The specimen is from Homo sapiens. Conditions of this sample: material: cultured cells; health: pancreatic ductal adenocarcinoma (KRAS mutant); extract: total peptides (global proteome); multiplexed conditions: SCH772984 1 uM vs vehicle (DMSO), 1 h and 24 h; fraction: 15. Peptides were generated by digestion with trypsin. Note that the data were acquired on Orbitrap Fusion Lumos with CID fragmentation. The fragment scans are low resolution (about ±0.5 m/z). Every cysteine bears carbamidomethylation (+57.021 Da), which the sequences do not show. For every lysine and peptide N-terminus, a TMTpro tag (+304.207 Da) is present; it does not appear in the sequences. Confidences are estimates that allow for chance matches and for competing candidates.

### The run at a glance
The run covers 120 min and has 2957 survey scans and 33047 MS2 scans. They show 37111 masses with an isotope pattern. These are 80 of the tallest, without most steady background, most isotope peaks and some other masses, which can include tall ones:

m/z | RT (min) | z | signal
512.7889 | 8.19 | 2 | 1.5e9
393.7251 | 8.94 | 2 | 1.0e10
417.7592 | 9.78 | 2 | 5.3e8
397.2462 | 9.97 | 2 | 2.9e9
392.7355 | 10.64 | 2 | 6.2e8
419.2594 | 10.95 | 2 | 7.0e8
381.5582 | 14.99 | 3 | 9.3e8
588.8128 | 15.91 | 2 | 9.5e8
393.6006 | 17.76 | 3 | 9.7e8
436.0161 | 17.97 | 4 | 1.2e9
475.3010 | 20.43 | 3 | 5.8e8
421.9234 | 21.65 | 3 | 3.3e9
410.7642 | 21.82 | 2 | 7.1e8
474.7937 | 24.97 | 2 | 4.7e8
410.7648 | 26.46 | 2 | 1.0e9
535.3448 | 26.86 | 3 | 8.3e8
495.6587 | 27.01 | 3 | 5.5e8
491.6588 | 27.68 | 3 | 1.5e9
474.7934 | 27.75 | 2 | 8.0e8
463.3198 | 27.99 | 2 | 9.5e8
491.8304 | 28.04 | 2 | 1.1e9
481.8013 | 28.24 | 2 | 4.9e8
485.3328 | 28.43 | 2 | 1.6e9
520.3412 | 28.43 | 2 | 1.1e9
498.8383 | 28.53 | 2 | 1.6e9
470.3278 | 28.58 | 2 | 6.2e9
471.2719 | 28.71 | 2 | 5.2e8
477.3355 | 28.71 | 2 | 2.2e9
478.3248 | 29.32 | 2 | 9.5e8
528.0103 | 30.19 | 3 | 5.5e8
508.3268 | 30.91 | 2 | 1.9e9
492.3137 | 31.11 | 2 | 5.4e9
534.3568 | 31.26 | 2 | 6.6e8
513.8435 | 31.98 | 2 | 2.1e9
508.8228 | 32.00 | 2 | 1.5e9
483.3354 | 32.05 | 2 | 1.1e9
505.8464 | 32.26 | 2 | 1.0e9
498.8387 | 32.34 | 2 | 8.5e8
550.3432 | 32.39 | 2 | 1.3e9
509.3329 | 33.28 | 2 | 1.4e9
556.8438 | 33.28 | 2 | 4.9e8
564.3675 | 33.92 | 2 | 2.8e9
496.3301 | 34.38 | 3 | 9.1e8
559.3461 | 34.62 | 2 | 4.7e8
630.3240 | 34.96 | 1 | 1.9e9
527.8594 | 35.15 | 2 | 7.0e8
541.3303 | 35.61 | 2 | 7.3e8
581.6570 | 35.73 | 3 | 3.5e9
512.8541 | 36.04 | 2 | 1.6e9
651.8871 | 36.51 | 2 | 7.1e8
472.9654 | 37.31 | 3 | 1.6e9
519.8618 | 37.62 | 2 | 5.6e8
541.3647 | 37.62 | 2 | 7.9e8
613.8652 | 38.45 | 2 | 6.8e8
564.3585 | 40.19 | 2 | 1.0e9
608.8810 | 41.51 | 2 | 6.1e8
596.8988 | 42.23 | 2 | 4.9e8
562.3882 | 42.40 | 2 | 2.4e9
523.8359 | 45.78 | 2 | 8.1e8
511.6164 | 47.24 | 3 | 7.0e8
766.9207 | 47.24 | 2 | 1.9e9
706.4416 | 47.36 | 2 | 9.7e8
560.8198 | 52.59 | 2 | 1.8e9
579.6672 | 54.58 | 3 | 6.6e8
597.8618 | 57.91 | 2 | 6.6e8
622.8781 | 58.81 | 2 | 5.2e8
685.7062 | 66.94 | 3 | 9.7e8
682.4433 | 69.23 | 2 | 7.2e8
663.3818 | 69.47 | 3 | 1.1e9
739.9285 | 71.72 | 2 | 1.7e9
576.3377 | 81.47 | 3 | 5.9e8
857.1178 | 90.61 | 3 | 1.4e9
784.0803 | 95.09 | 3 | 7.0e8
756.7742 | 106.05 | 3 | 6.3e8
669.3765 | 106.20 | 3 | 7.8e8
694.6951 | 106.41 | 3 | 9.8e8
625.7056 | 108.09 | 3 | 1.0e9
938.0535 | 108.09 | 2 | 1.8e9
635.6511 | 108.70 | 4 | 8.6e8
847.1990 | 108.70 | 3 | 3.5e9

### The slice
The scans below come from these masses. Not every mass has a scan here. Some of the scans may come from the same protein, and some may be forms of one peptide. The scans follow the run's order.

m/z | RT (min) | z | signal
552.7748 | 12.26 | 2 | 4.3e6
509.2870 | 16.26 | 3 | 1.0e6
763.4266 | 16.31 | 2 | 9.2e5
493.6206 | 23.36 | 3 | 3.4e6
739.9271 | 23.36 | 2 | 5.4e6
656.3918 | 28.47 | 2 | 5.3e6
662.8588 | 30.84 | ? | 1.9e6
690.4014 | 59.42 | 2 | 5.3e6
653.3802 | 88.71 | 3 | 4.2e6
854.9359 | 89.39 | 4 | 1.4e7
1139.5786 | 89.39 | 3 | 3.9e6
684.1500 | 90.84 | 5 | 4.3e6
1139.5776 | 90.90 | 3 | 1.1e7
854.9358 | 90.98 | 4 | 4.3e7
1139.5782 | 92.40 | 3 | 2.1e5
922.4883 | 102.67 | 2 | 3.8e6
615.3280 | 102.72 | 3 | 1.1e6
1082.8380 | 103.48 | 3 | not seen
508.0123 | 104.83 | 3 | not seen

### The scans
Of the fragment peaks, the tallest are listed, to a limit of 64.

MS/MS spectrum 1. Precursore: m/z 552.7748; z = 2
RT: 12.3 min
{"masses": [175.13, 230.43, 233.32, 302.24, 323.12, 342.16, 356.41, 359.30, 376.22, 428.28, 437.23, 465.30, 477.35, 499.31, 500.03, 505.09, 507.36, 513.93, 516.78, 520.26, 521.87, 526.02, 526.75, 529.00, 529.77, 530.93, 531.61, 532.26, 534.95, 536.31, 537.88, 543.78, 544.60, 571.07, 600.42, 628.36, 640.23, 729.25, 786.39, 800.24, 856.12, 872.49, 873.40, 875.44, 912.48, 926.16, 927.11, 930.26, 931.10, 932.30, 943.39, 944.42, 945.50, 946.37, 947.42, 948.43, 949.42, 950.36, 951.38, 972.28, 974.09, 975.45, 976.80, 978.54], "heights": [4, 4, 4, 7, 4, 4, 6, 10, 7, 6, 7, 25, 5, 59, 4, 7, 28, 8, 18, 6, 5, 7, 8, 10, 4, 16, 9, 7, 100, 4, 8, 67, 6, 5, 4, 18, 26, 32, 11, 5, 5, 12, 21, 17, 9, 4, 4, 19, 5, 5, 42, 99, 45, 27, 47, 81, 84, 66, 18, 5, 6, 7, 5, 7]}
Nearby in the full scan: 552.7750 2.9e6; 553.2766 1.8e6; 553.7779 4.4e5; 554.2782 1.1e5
Fragment assignments:
m/z 175.13: y1 +R
m/z 376.22: y4 +GSG
m/z 477.35: y5 +T
m/z 640.23: y6 +Y
m/z 465.30: b1 +C
m/z 628.36: b2 +Y
m/z 729.25: b3 +T
m/z 786.39: b4 +G
m/z 873.40: b5 +S
m/z 930.26: b6 +G
m/z 302.24: y3-NH3
m/z 359.30: y4-NH3
m/z 912.48: b6-H2O
m/z 437.23: a1
m/z 600.42: a2
m/z 543.78: p-H2O^2
m/z 931.10: b6 M+1
Proposed sequence: CYTGSGR [99%]
From: Protein furry homolog-like (FRYL, O94915)

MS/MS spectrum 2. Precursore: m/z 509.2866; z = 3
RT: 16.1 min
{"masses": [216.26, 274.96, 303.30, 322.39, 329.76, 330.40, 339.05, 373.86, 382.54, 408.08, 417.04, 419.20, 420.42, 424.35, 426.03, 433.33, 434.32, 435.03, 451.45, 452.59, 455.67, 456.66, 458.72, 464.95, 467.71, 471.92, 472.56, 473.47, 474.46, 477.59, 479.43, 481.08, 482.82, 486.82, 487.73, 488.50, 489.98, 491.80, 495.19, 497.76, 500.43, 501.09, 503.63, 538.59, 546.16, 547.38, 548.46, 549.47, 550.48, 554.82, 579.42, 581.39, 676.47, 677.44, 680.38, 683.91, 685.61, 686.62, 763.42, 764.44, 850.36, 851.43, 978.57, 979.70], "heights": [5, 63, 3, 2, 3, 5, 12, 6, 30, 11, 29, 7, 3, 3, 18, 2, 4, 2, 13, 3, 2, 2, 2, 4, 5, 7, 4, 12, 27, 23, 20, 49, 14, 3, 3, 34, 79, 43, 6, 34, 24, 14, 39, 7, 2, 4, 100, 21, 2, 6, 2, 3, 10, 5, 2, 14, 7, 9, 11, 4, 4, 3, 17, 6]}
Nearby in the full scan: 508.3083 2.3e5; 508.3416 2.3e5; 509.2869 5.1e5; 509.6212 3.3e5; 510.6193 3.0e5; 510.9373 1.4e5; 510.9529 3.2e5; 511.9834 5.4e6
Fragment assignments:
m/z 451.45: y1 +K
m/z 548.46: y2 +P
m/z 274.96: y2^2
m/z 763.42: b4
m/z 978.57: b6 +SQ
m/z 489.98: b6^2
m/z 434.32: y1-NH3
m/z 481.08: b6-H2O^2
m/z 339.05: y3^2 or b3^2
m/z 382.54: y4^2 or b4^2
m/z 417.04: y5-H2O^2 or b5-H2O^2
m/z 426.03: y5^2 or b5^2
m/z 676.47: y3 or b3
m/z 503.63: p-H2O^3
m/z 452.59: y1 M+1
m/z 549.47: y2 M+1
m/z 764.44: b4 M+1
Proposed sequence: QNESSQPK [99%]
From: Proliferation marker protein Ki-67 (MKI67, P46013)

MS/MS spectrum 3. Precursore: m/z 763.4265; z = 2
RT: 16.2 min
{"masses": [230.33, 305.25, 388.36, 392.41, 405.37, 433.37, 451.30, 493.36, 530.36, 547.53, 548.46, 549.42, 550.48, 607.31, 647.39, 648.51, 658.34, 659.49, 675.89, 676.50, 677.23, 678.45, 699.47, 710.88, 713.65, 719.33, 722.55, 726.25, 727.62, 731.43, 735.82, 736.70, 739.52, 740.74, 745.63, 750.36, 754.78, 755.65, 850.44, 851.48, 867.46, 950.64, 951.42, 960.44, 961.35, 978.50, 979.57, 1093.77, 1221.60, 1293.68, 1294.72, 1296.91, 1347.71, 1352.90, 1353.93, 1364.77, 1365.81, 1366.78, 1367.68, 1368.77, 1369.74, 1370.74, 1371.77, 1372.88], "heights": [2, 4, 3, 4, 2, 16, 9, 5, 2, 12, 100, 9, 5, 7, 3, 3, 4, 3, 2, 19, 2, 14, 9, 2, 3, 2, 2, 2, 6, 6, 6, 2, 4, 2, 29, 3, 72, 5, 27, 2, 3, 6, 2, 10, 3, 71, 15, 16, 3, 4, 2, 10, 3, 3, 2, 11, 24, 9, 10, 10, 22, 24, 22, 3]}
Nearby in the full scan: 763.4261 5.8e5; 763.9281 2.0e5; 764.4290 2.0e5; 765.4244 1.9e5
Same neutral mass as scan 2, at another charge and at about the same time. Recurring here: scan 2's b6, y1 and y2.
Fragment assignments:
m/z 451.30: y1 +K
m/z 548.46: y2 +P
m/z 979.57: y6
m/z 1093.77: y7 +N
m/z 433.37: b1 +Q
m/z 850.44: b5
m/z 978.50: b6 +Q
m/z 658.34: b3-H2O
m/z 960.44: b6-H2O
m/z 405.37: a1
m/z 648.51: a3
m/z 950.64: a6
m/z 547.53: y7^2 or b2
m/z 676.50: y3 or b3
m/z 754.78: p-H2O^2
m/z 549.42: y2 M+1
m/z 851.48: b5 M+1
m/z 961.35: b6-H2O M+1
Proposed sequence: QNESSQPK [99%]
From: Proliferation marker protein Ki-67 (MKI67, P46013)

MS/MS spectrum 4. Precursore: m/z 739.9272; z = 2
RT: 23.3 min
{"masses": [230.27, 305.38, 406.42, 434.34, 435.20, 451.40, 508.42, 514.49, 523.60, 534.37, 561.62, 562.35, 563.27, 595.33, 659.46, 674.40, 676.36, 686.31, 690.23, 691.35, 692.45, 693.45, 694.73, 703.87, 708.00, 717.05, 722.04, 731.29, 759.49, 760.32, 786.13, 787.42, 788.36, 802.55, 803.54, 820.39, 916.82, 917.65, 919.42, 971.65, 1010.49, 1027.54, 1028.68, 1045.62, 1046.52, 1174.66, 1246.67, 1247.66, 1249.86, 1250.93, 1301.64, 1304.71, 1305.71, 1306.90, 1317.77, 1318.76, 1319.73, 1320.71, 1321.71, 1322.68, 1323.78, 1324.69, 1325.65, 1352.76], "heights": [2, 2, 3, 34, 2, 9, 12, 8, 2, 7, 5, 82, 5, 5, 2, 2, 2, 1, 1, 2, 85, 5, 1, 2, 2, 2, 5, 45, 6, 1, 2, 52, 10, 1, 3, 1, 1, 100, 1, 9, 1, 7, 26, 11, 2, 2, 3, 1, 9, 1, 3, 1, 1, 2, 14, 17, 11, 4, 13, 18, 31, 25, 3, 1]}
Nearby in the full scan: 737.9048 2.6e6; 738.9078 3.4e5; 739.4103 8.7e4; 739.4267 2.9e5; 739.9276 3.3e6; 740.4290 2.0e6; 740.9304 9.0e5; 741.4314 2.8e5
Fragment assignments:
m/z 451.40: y1 +K
m/z 508.42: y2 +G
m/z 595.33: y3 +S
m/z 692.45: y4 +P
m/z 917.65: y6 +PQ
m/z 1045.62: y7 +Q
m/z 434.34: b1 +E
m/z 562.35: b2 +Q
m/z 659.46: b3 +P
m/z 787.42: b4 +Q
m/z 971.65: b6 +PS
m/z 802.55: y5-H2O
m/z 803.54: y5-NH3
m/z 514.49: y7-H2O^2
m/z 406.42: a1
m/z 534.37: a2
m/z 759.49: a4
m/z 1028.68: b7 or y7-NH3
m/z 731.29: p-H2O^2
m/z 435.20: b1 M+1
m/z 563.27: b2 M+1
m/z 693.45: y4 M+1
m/z 788.36: b4 M+1
m/z 1046.52: y7 M+1
Proposed sequence: EQPQPSGK [99%]
From: Proliferation marker protein Ki-67 (MKI67, P46013)

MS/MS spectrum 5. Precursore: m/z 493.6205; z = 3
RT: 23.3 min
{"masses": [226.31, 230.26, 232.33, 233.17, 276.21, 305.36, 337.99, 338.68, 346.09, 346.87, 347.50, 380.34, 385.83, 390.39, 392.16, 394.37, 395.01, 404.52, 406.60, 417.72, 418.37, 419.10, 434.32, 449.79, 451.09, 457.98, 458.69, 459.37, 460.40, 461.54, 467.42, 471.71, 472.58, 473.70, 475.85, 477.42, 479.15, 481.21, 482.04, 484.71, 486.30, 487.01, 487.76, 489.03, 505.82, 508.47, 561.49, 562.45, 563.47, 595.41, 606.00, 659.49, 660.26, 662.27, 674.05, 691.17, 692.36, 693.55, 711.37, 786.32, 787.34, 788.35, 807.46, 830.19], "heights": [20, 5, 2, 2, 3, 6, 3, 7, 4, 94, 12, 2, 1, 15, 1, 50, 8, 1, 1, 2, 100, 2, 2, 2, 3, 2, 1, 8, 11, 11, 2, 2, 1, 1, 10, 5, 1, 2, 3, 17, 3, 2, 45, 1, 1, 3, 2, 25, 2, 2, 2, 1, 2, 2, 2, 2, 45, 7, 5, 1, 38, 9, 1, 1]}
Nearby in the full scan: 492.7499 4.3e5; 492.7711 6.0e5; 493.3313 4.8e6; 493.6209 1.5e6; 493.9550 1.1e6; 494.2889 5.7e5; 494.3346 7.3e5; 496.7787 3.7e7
Same neutral mass as scan 4, in a different charge state and at about the same time. The peaks in common include that scan's b2, b4, y2, y3 and y4.
Fragment assignments:
m/z 226.31: y1^2 +K
m/z 508.47: y2 +G
m/z 595.41: y3 +S
m/z 692.36: y4 +P
m/z 346.87: y4^2
m/z 459.37: y6^2 +PQ
m/z 562.45: b2 +EQ
m/z 787.34: b4 +PQ
m/z 394.37: b4^2
m/z 486.30: b6^2 +PS
m/z 487.76: p-H2O^3
m/z 563.47: b2 M+1
m/z 693.55: y4 M+1
m/z 788.35: b4 M+1
Proposed sequence: EQPQPSGK [99%]
From: Proliferation marker protein Ki-67 (MKI67, P46013)

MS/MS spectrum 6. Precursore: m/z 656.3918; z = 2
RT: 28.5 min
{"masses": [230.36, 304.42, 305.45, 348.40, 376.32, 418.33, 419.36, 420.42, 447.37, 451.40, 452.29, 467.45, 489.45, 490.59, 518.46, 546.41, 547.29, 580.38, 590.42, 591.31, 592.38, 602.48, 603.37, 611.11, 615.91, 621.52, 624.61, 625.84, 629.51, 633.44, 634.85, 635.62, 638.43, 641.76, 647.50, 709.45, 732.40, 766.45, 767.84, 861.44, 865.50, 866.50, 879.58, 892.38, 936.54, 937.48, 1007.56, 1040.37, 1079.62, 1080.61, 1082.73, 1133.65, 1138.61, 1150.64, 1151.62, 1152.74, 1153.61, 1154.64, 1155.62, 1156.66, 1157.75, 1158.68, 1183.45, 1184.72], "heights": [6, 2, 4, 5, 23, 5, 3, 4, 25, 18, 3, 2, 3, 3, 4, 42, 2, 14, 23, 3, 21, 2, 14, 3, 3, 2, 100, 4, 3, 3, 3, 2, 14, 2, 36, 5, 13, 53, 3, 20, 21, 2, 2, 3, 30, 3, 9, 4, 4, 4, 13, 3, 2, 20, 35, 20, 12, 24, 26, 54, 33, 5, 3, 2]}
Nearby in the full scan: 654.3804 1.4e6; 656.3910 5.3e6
Fragment assignments:
m/z 451.40: y1 +K
m/z 580.38: y2 +E
m/z 709.45: y3 +E
m/z 766.45: y4 +G
m/z 865.50: y5 +V
m/z 936.54: y6 +A
m/z 376.32: b1 +A
m/z 447.37: b2 +A
m/z 546.41: b3 +V
m/z 603.37: b4 +G
m/z 732.40: b5 +E
m/z 861.44: b6 +E
m/z 348.40: a1
m/z 518.46: a3
m/z 647.50: p-H2O^2
m/z 452.29: y1 M+1
m/z 547.29: b3 M+1
m/z 866.50: y5 M+1
m/z 937.48: y6 M+1
Proposed sequence: AAVGEEK [99%]
From: Proliferation marker protein Ki-67 (MKI67, P46013)

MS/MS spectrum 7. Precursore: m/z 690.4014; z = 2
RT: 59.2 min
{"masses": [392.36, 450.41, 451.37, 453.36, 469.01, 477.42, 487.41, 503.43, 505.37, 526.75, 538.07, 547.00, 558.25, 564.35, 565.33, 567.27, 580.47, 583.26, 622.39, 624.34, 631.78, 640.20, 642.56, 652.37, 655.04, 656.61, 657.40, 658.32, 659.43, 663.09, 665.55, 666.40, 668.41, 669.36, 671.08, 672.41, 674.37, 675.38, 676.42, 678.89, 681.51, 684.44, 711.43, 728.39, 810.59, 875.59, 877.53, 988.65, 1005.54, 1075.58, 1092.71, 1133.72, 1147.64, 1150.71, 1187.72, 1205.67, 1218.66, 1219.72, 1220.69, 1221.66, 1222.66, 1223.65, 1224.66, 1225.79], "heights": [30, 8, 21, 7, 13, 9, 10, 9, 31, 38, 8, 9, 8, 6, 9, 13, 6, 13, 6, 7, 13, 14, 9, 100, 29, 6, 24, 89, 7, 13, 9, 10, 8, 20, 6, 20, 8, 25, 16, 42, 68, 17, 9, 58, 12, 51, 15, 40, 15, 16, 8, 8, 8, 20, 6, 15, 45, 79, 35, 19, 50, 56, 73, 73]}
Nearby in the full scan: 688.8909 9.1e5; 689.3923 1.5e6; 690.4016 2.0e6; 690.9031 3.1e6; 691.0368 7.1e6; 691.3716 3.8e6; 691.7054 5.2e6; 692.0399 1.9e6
Fragment assignments:
m/z 503.43: y4
m/z 728.39: y6 +PQ
m/z 875.59: y7 +F
m/z 988.65: y8 +I
m/z 392.36: b1 +S
m/z 505.37: b2 +I
m/z 652.37: b3 +F
m/z 877.53: b5 +PQ
m/z 1005.54: b6 +Q
m/z 1092.71: b7 +S
m/z 1205.67: b8 +L
m/z 711.43: y6-NH3
m/z 487.41: b2-H2O
m/z 1075.58: b7-NH3
m/z 1187.72: b8-H2O
m/z 477.42: a2
m/z 624.34: a3
m/z 681.51: p-H2O^2
Proposed sequence: SIFPQQSLR [99%]
From: Protein furry homolog-like (FRYL, O94915)

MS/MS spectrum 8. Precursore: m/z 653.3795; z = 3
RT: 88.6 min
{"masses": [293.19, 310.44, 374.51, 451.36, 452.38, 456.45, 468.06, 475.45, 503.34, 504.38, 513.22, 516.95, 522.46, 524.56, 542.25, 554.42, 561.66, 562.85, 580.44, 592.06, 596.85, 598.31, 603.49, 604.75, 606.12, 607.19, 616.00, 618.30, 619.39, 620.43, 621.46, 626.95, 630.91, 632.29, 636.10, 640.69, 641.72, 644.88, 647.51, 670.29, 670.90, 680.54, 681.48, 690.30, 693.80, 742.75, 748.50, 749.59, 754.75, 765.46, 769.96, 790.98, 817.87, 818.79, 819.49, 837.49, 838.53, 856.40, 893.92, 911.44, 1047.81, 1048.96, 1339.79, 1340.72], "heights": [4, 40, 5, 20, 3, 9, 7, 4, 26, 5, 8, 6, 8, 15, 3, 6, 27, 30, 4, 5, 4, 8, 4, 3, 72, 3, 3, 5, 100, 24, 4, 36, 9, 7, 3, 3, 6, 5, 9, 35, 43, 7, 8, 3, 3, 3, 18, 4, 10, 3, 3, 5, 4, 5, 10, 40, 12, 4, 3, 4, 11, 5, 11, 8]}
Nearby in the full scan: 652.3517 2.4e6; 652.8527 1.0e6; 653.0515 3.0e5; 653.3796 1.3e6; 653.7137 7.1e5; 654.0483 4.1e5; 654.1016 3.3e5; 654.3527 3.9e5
Fragment assignments:
m/z 451.36: y1 +K
m/z 522.46: y2 +A
m/z 619.39: y3 +P
m/z 310.44: y3^2
m/z 748.50: y4 +E
m/z 911.44: y5 +Y
m/z 456.45: y5^2
m/z 513.22: y6^2 +L
m/z 561.66: y7^2 +P
m/z 475.45: b2 +AV
m/z 603.49: b4 +GA
m/z 690.30: b5 +S
m/z 837.49: b6 +F
m/z 1047.81: b8 +PL
m/z 524.56: b8^2
m/z 606.12: b9^2 +Y
m/z 1339.79: b10 +E
m/z 670.29: b10^2
m/z 754.75: b12^2 +PA
m/z 819.49: b6-H2O
m/z 596.85: b9-H2O^2
m/z 647.51: p-H2O^3
m/z 452.38: y1 M+1
m/z 620.43: y3 M+1
m/z 749.59: y4 M+1
m/z 838.53: b6 M+1
m/z 1048.96: b8 M+1
m/z 1340.72: b10 M+1
Proposed sequence: AVGASFPLYEPAK [99%]
From: Proliferation marker protein Ki-67 (MKI67, P46013)

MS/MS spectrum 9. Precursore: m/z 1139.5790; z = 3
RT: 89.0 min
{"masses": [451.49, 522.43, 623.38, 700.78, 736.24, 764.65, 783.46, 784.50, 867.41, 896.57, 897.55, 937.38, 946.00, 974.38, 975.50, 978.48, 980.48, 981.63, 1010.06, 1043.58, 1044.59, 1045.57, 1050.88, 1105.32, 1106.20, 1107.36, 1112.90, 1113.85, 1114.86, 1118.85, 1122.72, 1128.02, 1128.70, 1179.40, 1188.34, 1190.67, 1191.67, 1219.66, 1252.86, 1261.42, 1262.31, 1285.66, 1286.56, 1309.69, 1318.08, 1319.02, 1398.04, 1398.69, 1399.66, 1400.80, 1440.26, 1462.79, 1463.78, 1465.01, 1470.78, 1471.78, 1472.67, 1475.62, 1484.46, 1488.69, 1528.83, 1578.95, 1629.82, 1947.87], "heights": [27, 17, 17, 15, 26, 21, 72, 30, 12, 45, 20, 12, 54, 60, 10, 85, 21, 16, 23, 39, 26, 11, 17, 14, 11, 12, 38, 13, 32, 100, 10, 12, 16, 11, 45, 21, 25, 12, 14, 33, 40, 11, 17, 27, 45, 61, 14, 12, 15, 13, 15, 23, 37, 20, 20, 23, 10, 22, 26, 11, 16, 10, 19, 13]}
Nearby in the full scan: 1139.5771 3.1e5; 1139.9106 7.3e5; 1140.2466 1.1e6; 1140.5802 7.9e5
Fragment assignments:
m/z 451.49: y1 +K
m/z 522.43: y2 +A
m/z 623.38: y3 +T
m/z 783.46: y4 +C
m/z 896.57: y5 +I
m/z 1043.58: y6 +F
m/z 1190.67: y7 +F
m/z 1462.79: y10 +GSQ
m/z 974.38: y15^2
m/z 1488.69: y26^2
m/z 867.41: b6
m/z 980.48: b7 +L
m/z 1285.66: b10 +SM(+15.99)A
m/z 1399.66: b11 +N
m/z 1470.78: b12 +A
m/z 736.24: b12^2
m/z 764.65: b13^2 +G
m/z 978.48: b17^2
m/z 1261.42: b22^2
m/z 1318.08: b23^2 +I
m/z 1398.04: b24^2 +C
m/z 784.50: y4 M+1
m/z 897.55: y5 M+1
m/z 981.63: b7 M+1
m/z 1044.59: y6 M+1
m/z 1400.80: b11 M+1
m/z 1471.78: b12 M+1
Proposed sequence: HTGPGILSM(+15.99)ANAGPNTN(+0.98)GSQFFICTAK [45%] or HTGPGILSM(+15.99)AN(+0.98)AGPNTNGSQFFICTAK [35%] or HTGPGILSM(+15.99)ANAGPN(+0.98)TNGSQFFICTAK [5%]
The site of the modification is ambiguous.
From: Peptidyl-prolyl cis-trans isomerase A (PPIA, P62937)

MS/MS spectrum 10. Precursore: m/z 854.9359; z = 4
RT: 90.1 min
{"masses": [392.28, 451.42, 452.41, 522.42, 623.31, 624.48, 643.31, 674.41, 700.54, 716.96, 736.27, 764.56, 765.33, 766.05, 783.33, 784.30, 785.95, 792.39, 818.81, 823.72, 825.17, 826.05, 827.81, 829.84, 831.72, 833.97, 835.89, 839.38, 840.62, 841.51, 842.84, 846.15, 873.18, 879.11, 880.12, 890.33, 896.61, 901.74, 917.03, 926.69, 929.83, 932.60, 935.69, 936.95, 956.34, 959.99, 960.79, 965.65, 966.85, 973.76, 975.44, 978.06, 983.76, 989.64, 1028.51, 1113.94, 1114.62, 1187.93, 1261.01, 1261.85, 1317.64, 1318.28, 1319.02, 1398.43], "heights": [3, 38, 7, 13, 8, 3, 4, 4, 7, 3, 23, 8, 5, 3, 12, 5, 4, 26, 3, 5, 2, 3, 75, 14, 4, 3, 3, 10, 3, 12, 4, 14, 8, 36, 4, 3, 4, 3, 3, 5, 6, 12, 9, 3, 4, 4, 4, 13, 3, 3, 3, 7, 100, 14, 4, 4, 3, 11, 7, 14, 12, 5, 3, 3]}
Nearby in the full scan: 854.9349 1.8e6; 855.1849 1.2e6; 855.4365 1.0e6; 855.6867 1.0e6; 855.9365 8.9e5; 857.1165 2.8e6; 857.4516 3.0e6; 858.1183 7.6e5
Fragment assignments:
m/z 451.42: y1 +K
m/z 522.42: y2 +A
m/z 623.31: y3 +T
m/z 783.33: y4 +C
m/z 392.28: y4^2
m/z 896.61: y5 +I
m/z 643.31: b10^2
m/z 764.56: b13^2 +NAG
m/z 978.06: b17^2
m/z 1113.94: b20^2 +GSQ
m/z 1187.93: b21^2 +F
m/z 1261.01: b22^2 +F
m/z 1317.64: b23^2 +I
m/z 736.27: b12^2 or b5-H2O
m/z 452.41: y1 M+1
m/z 624.48: y3 M+1
m/z 784.30: y4 M+1
Proposed sequence: HTGPGILSM(+15.99)ANAGPNTN(+0.98)GSQFFICTAK [55%] or HTGPGILSM(+15.99)ANAGPN(+0.98)TNGSQFFICTAK [20%] or HTGPGILSM(+15.99)AN(+0.98)AGPNTNGSQFFICTAK [15%]
The site of the modification is ambiguous.
From: Peptidyl-prolyl cis-trans isomerase A (PPIA, P62937)

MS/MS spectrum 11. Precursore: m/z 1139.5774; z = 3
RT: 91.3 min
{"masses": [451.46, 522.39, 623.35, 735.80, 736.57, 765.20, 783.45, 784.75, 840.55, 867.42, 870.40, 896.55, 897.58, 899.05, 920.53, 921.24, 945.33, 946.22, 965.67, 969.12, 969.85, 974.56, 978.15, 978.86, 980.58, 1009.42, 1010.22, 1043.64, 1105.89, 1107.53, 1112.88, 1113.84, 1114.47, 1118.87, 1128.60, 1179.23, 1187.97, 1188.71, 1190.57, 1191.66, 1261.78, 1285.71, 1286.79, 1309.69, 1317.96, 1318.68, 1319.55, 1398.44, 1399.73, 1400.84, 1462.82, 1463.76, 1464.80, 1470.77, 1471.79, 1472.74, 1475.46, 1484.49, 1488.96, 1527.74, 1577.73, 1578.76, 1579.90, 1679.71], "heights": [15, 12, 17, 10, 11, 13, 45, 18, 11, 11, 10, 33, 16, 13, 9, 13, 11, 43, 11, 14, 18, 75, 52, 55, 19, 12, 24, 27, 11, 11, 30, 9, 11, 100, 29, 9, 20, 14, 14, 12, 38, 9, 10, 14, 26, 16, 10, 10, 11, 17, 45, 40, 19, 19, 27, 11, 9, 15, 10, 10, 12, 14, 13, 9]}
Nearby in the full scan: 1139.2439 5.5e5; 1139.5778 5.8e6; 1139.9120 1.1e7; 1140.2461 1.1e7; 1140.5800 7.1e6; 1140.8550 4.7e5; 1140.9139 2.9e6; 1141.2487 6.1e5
Fragment assignments:
m/z 451.46: y1 +K
m/z 522.39: y2 +A
m/z 623.35: y3 +T
m/z 783.45: y4 +C
m/z 896.55: y5 +I
m/z 1043.64: y6 +F
m/z 1190.57: y7 +F
m/z 1318.68: y8 +Q
m/z 1462.82: y10 +GS
m/z 1577.73: y11 +N(+0.98)
m/z 1009.42: y16^2
m/z 867.42: b6
m/z 980.58: b7 +L
m/z 1285.71: b10 +SM(+15.99)A
m/z 1399.73: b11 +N
m/z 1470.77: b12 +A
m/z 735.80: b12^2
m/z 1527.74: b13 +G
m/z 920.53: b16^2 +PNT
m/z 978.15: b17^2 +N(+0.98)
m/z 1317.96: b23^2
m/z 969.12: b17-H2O^2
m/z 897.58: y5 M+1
m/z 1191.66: y7 M+1
m/z 1319.55: y8 M+1
m/z 1463.76: y10 M+1
m/z 1578.76: y11 M+1
Proposed sequence: HTGPGILSM(+15.99)ANAGPNTN(+0.98)GSQFFICTAK [95%]
From: Peptidyl-prolyl cis-trans isomerase A (PPIA, P62937)

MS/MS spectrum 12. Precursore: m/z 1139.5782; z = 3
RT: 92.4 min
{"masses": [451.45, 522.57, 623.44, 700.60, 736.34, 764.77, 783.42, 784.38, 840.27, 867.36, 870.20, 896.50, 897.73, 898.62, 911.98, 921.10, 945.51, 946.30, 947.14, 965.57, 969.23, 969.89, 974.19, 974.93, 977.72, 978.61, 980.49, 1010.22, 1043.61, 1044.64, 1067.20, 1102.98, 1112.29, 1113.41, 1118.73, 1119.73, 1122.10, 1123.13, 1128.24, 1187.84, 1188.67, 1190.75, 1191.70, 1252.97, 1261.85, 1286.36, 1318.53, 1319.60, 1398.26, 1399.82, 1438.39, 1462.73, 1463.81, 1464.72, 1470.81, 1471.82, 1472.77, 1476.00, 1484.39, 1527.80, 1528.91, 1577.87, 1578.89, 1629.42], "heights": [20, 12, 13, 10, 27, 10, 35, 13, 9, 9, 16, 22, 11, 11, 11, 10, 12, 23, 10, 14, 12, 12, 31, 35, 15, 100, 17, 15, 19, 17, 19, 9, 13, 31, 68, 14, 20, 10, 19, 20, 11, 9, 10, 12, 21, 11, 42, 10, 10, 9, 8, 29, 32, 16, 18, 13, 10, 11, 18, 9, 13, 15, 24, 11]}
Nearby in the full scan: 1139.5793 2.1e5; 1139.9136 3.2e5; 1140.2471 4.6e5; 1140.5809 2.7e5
Same precursor as scan 11. The peaks in common include scan 11's y3, y4, y5, y6, y7, y8, y10 and y11.
Fragment assignments:
m/z 451.45: y1 +K
m/z 623.44: y3 +TA
m/z 783.42: y4 +C
m/z 896.50: y5 +I
m/z 1043.61: y6 +F
m/z 1190.75: y7 +F
m/z 1318.53: y8 +Q
m/z 1462.73: y10 +GS
m/z 1577.87: y11 +N(+0.98)
m/z 945.51: y14^2 +PNT
m/z 974.19: y15^2 +G
m/z 867.36: b6
m/z 980.49: b7 +L
m/z 1399.82: b11
m/z 700.60: b11^2
m/z 1470.81: b12 +A
m/z 1527.80: b13 +G
m/z 764.77: b13^2
m/z 870.20: b15^2 +PN
m/z 1187.84: b21^2
m/z 522.57: y6^2 or y2
m/z 736.34: b5-H2O or b12^2
m/z 784.38: y4 M+1
m/z 1319.60: y8 M+1
m/z 1463.81: y10 M+1
m/z 1471.82: b12 M+1
Proposed sequence: HTGPGILSM(+15.99)ANAGPNTN(+0.98)GSQFFICTAK [70%] or HTGPGILSM(+15.99)ANAGPN(+0.98)TNGSQFFICTAK [15%] or HTGPGILSM(+15.99)ANAGPNTNGSQ(+0.98)FFICTAK [10%]
The site of the modification is ambiguous.
From: Peptidyl-prolyl cis-trans isomerase A (PPIA, P62937)

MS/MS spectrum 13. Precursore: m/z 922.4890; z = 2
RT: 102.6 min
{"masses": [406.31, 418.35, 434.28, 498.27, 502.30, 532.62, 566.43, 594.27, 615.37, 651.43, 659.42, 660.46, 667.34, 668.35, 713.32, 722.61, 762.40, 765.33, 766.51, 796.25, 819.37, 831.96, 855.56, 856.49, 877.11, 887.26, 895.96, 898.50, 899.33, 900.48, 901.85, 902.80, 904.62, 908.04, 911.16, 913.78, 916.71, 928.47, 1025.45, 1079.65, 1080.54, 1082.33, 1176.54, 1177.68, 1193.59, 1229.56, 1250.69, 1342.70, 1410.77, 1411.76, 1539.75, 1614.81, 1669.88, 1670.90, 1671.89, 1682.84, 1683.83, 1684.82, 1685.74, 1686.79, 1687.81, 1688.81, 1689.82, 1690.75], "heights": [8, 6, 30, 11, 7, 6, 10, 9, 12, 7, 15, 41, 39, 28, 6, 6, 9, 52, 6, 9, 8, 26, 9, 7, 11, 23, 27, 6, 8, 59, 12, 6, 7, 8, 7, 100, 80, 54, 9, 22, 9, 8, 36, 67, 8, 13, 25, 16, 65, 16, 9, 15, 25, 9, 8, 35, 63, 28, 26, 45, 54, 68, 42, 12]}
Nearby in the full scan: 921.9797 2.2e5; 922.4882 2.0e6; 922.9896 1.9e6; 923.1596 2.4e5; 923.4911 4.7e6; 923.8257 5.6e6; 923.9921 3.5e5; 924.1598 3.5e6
Fragment assignments:
m/z 502.30: y4
m/z 615.37: y5 +L
m/z 762.40: y6 +F
m/z 916.71: y8 +PG
m/z 1079.65: y9 +Y
m/z 1193.59: y10 +N
m/z 1250.69: y11 +G
m/z 1410.77: y12 +C
m/z 434.28: b1 +E
m/z 594.27: b2 +C
m/z 651.43: b3 +G
m/z 765.33: b4 +N
m/z 928.47: b5 +Y
m/z 1025.45: b6 +P
m/z 1229.56: b8 +GF
m/z 1342.70: b9 +L
m/z 1669.88: b12 +TIL
m/z 898.50: y8-H2O
m/z 1539.75: b11-NH3
m/z 406.31: a1
m/z 566.43: a2
m/z 900.48: a5
m/z 913.78: p-H2O^2
m/z 766.51: b4 M+1
m/z 1080.54: y9 M+1
m/z 1411.76: y12 M+1
m/z 1670.90: b12 M+1
Proposed sequence: ECGNYPGFLTILR [99%]
From: THO complex subunit 2 (THOC2, Q8NI27)

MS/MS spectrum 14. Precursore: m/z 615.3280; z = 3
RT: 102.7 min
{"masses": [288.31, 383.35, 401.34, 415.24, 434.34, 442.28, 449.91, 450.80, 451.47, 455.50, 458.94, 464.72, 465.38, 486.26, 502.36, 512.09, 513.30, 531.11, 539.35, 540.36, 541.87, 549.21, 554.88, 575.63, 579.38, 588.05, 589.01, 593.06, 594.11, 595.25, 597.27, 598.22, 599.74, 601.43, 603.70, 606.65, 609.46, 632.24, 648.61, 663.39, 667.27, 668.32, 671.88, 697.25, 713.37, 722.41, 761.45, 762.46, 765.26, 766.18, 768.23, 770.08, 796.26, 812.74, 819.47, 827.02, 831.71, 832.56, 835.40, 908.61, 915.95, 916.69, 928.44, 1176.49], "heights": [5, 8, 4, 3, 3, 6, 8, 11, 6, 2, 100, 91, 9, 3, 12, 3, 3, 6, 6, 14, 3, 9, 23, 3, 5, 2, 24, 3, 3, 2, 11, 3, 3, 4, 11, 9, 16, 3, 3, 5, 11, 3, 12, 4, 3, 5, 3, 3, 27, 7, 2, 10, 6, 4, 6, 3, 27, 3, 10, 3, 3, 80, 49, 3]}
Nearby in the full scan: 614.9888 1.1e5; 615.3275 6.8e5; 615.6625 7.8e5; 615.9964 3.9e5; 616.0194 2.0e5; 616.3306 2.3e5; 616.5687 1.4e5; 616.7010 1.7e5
The same neutral mass as scan 13, in a different charge state and at about the same time. The peaks in common include that scan's b1, b4, b5, y4, y6 and y8.
Fragment assignments:
m/z 288.31: y2 +LR
m/z 401.34: y3 +I
m/z 502.36: y4 +T
m/z 762.46: y6 +FL
m/z 819.47: y7 +G
m/z 916.69: y8 +P
m/z 458.94: y8^2
m/z 540.36: y9^2 +Y
m/z 597.27: y10^2 +N
m/z 434.34: b1 +E
m/z 765.26: b4 +CGN
m/z 928.44: b5 +Y
m/z 464.72: b5^2
m/z 541.87: b7^2 +PG
m/z 671.88: b9^2 +FL
m/z 722.41: b10^2 +T
m/z 835.40: b12^2 +IL
m/z 770.08: b11-H2O^2
m/z 383.35: y3-H2O or b4^2
m/z 609.46: p-H2O^3
m/z 766.18: b4 M+1
Proposed sequence: ECGNYPGFLTILR [99%]
From: THO complex subunit 2 (THOC2, Q8NI27)

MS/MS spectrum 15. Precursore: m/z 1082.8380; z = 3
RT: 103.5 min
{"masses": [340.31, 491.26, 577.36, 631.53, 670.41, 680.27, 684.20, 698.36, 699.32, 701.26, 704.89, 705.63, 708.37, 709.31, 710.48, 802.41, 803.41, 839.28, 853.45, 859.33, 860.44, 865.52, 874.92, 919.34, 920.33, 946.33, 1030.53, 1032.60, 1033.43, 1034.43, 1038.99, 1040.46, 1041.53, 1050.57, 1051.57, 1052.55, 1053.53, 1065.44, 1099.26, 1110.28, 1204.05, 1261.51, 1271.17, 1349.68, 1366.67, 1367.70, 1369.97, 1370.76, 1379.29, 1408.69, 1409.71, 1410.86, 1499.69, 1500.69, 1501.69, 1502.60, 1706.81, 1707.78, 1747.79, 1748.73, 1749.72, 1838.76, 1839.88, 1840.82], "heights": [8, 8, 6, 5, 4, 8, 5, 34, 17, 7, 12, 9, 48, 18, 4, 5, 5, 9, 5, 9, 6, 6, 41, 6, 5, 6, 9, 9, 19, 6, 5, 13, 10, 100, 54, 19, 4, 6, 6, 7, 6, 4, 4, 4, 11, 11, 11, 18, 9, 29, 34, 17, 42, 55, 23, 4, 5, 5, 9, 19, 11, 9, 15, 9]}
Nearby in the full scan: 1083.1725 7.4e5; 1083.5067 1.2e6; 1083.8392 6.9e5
Fragment assignments:
m/z 491.26: y4
m/z 802.41: y7 +PTI
m/z 859.33: y8 +G
m/z 946.33: y9 +S
m/z 1033.43: y10 +S
m/z 1499.69: y16
m/z 1838.76: y21
m/z 577.36: b4
m/z 708.37: b5 +M
m/z 919.34: b8 +PGG
m/z 1050.57: b9 +M
m/z 1261.51: b12 +PGG
m/z 1408.69: b13 +F
m/z 704.89: b13^2
m/z 839.28: b17^2
m/z 1747.79: b18 +A
m/z 865.52: b18-H2O^2
m/z 709.31: b5 M+1
m/z 860.44: y8 M+1
m/z 1034.43: y10 M+1
m/z 1051.57: b9 M+1
Proposed sequence: SAGGMPGGMPGGFPGGGAPPSGGASSGPTIEEVD [90%]
From: Heat shock cognate 71 kDa protein (HSPA8, P11142)

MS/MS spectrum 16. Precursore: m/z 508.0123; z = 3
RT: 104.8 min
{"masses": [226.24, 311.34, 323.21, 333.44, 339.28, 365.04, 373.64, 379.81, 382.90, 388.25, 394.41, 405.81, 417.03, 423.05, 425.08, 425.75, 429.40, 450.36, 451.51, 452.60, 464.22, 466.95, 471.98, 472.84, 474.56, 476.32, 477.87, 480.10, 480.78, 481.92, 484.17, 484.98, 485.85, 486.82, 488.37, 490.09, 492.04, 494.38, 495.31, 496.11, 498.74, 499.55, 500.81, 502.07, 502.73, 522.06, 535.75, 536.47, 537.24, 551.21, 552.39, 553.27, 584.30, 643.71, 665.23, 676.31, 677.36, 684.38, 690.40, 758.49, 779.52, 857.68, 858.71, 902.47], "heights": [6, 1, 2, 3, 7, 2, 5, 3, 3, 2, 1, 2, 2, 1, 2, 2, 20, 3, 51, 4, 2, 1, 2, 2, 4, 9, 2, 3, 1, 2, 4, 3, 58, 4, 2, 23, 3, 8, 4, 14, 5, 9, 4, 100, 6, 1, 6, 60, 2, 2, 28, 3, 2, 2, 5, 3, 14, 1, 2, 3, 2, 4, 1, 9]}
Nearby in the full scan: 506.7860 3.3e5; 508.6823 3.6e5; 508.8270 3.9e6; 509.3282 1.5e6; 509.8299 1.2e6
Fragment assignments:
m/z 451.51: y1 +K
m/z 552.39: y2 +T
m/z 382.90: y4^2 +VL
m/z 496.11: y6^2 +LI
m/z 758.49: b4
m/z 379.81: b4^2
m/z 857.68: b5 +V
m/z 429.40: b5^2
m/z 485.85: b6^2 +L
m/z 536.47: b7^2 +T
m/z 502.07: p-H2O^3
m/z 452.60: y1 M+1
m/z 553.27: y2 M+1
m/z 858.71: b5 M+1
Proposed sequence: NILIVLTK [95%]
From: THO complex subunit 2 (THOC2, Q8NI27)

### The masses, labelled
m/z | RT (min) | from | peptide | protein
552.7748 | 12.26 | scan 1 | CYTGSGR | FRYL
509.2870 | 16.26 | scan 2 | QNESSQPK | MKI67
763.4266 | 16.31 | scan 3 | QNESSQPK | MKI67
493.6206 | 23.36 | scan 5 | EQPQPSGK | MKI67
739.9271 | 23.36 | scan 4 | EQPQPSGK | MKI67
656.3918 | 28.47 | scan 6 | AAVGEEK | MKI67
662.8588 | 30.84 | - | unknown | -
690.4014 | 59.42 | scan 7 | SIFPQQSLR | FRYL
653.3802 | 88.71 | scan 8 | AVGASFPLYEPAK | MKI67
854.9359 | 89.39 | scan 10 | HTGPGILSM(+15.99)ANAGPNTN(+0.98)GSQFFICTAK (site uncertain) | PPIA
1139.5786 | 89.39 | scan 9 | HTGPGILSM(+15.99)ANAGPNTN(+0.98)GSQFFICTAK (site uncertain) | PPIA
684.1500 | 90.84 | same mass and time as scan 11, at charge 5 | HTGPGILSM(+15.99)ANAGPNTN(+0.98)GSQFFICTAK | PPIA
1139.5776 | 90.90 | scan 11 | HTGPGILSM(+15.99)ANAGPNTN(+0.98)GSQFFICTAK | PPIA
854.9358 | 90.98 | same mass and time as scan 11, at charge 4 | HTGPGILSM(+15.99)ANAGPNTN(+0.98)GSQFFICTAK | PPIA
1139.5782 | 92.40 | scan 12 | HTGPGILSM(+15.99)ANAGPNTN(+0.98)GSQFFICTAK (site uncertain) | PPIA
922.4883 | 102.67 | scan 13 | ECGNYPGFLTILR | THOC2
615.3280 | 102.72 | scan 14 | ECGNYPGFLTILR | THOC2
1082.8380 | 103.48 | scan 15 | SAGGMPGGMPGGFPGGGAPPSGGASSGPTIEEVD | HSPA8
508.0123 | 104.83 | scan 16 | NILIVLTK | THOC2

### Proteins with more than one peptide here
- Scans 1 and 7: 2 peptides of Protein furry homolog-like (FRYL, O94915). These scans cover residues 1062-1070 and 1177-1183 of its 3013 residues.
- Scans 2, 3, 4, 5, 6 and 8: 4 peptides of Proliferation marker protein Ki-67 (MKI67, P46013). These scans cover residues 332-344, 553-560, 1909-1915 and 3161-3168 of its 3256 residues.
- Scans 13, 14 and 16: 2 peptides of THO complex subunit 2 (THOC2, Q8NI27). These scans cover residues 1063-1075 and 1122-1129 of its 1593 residues.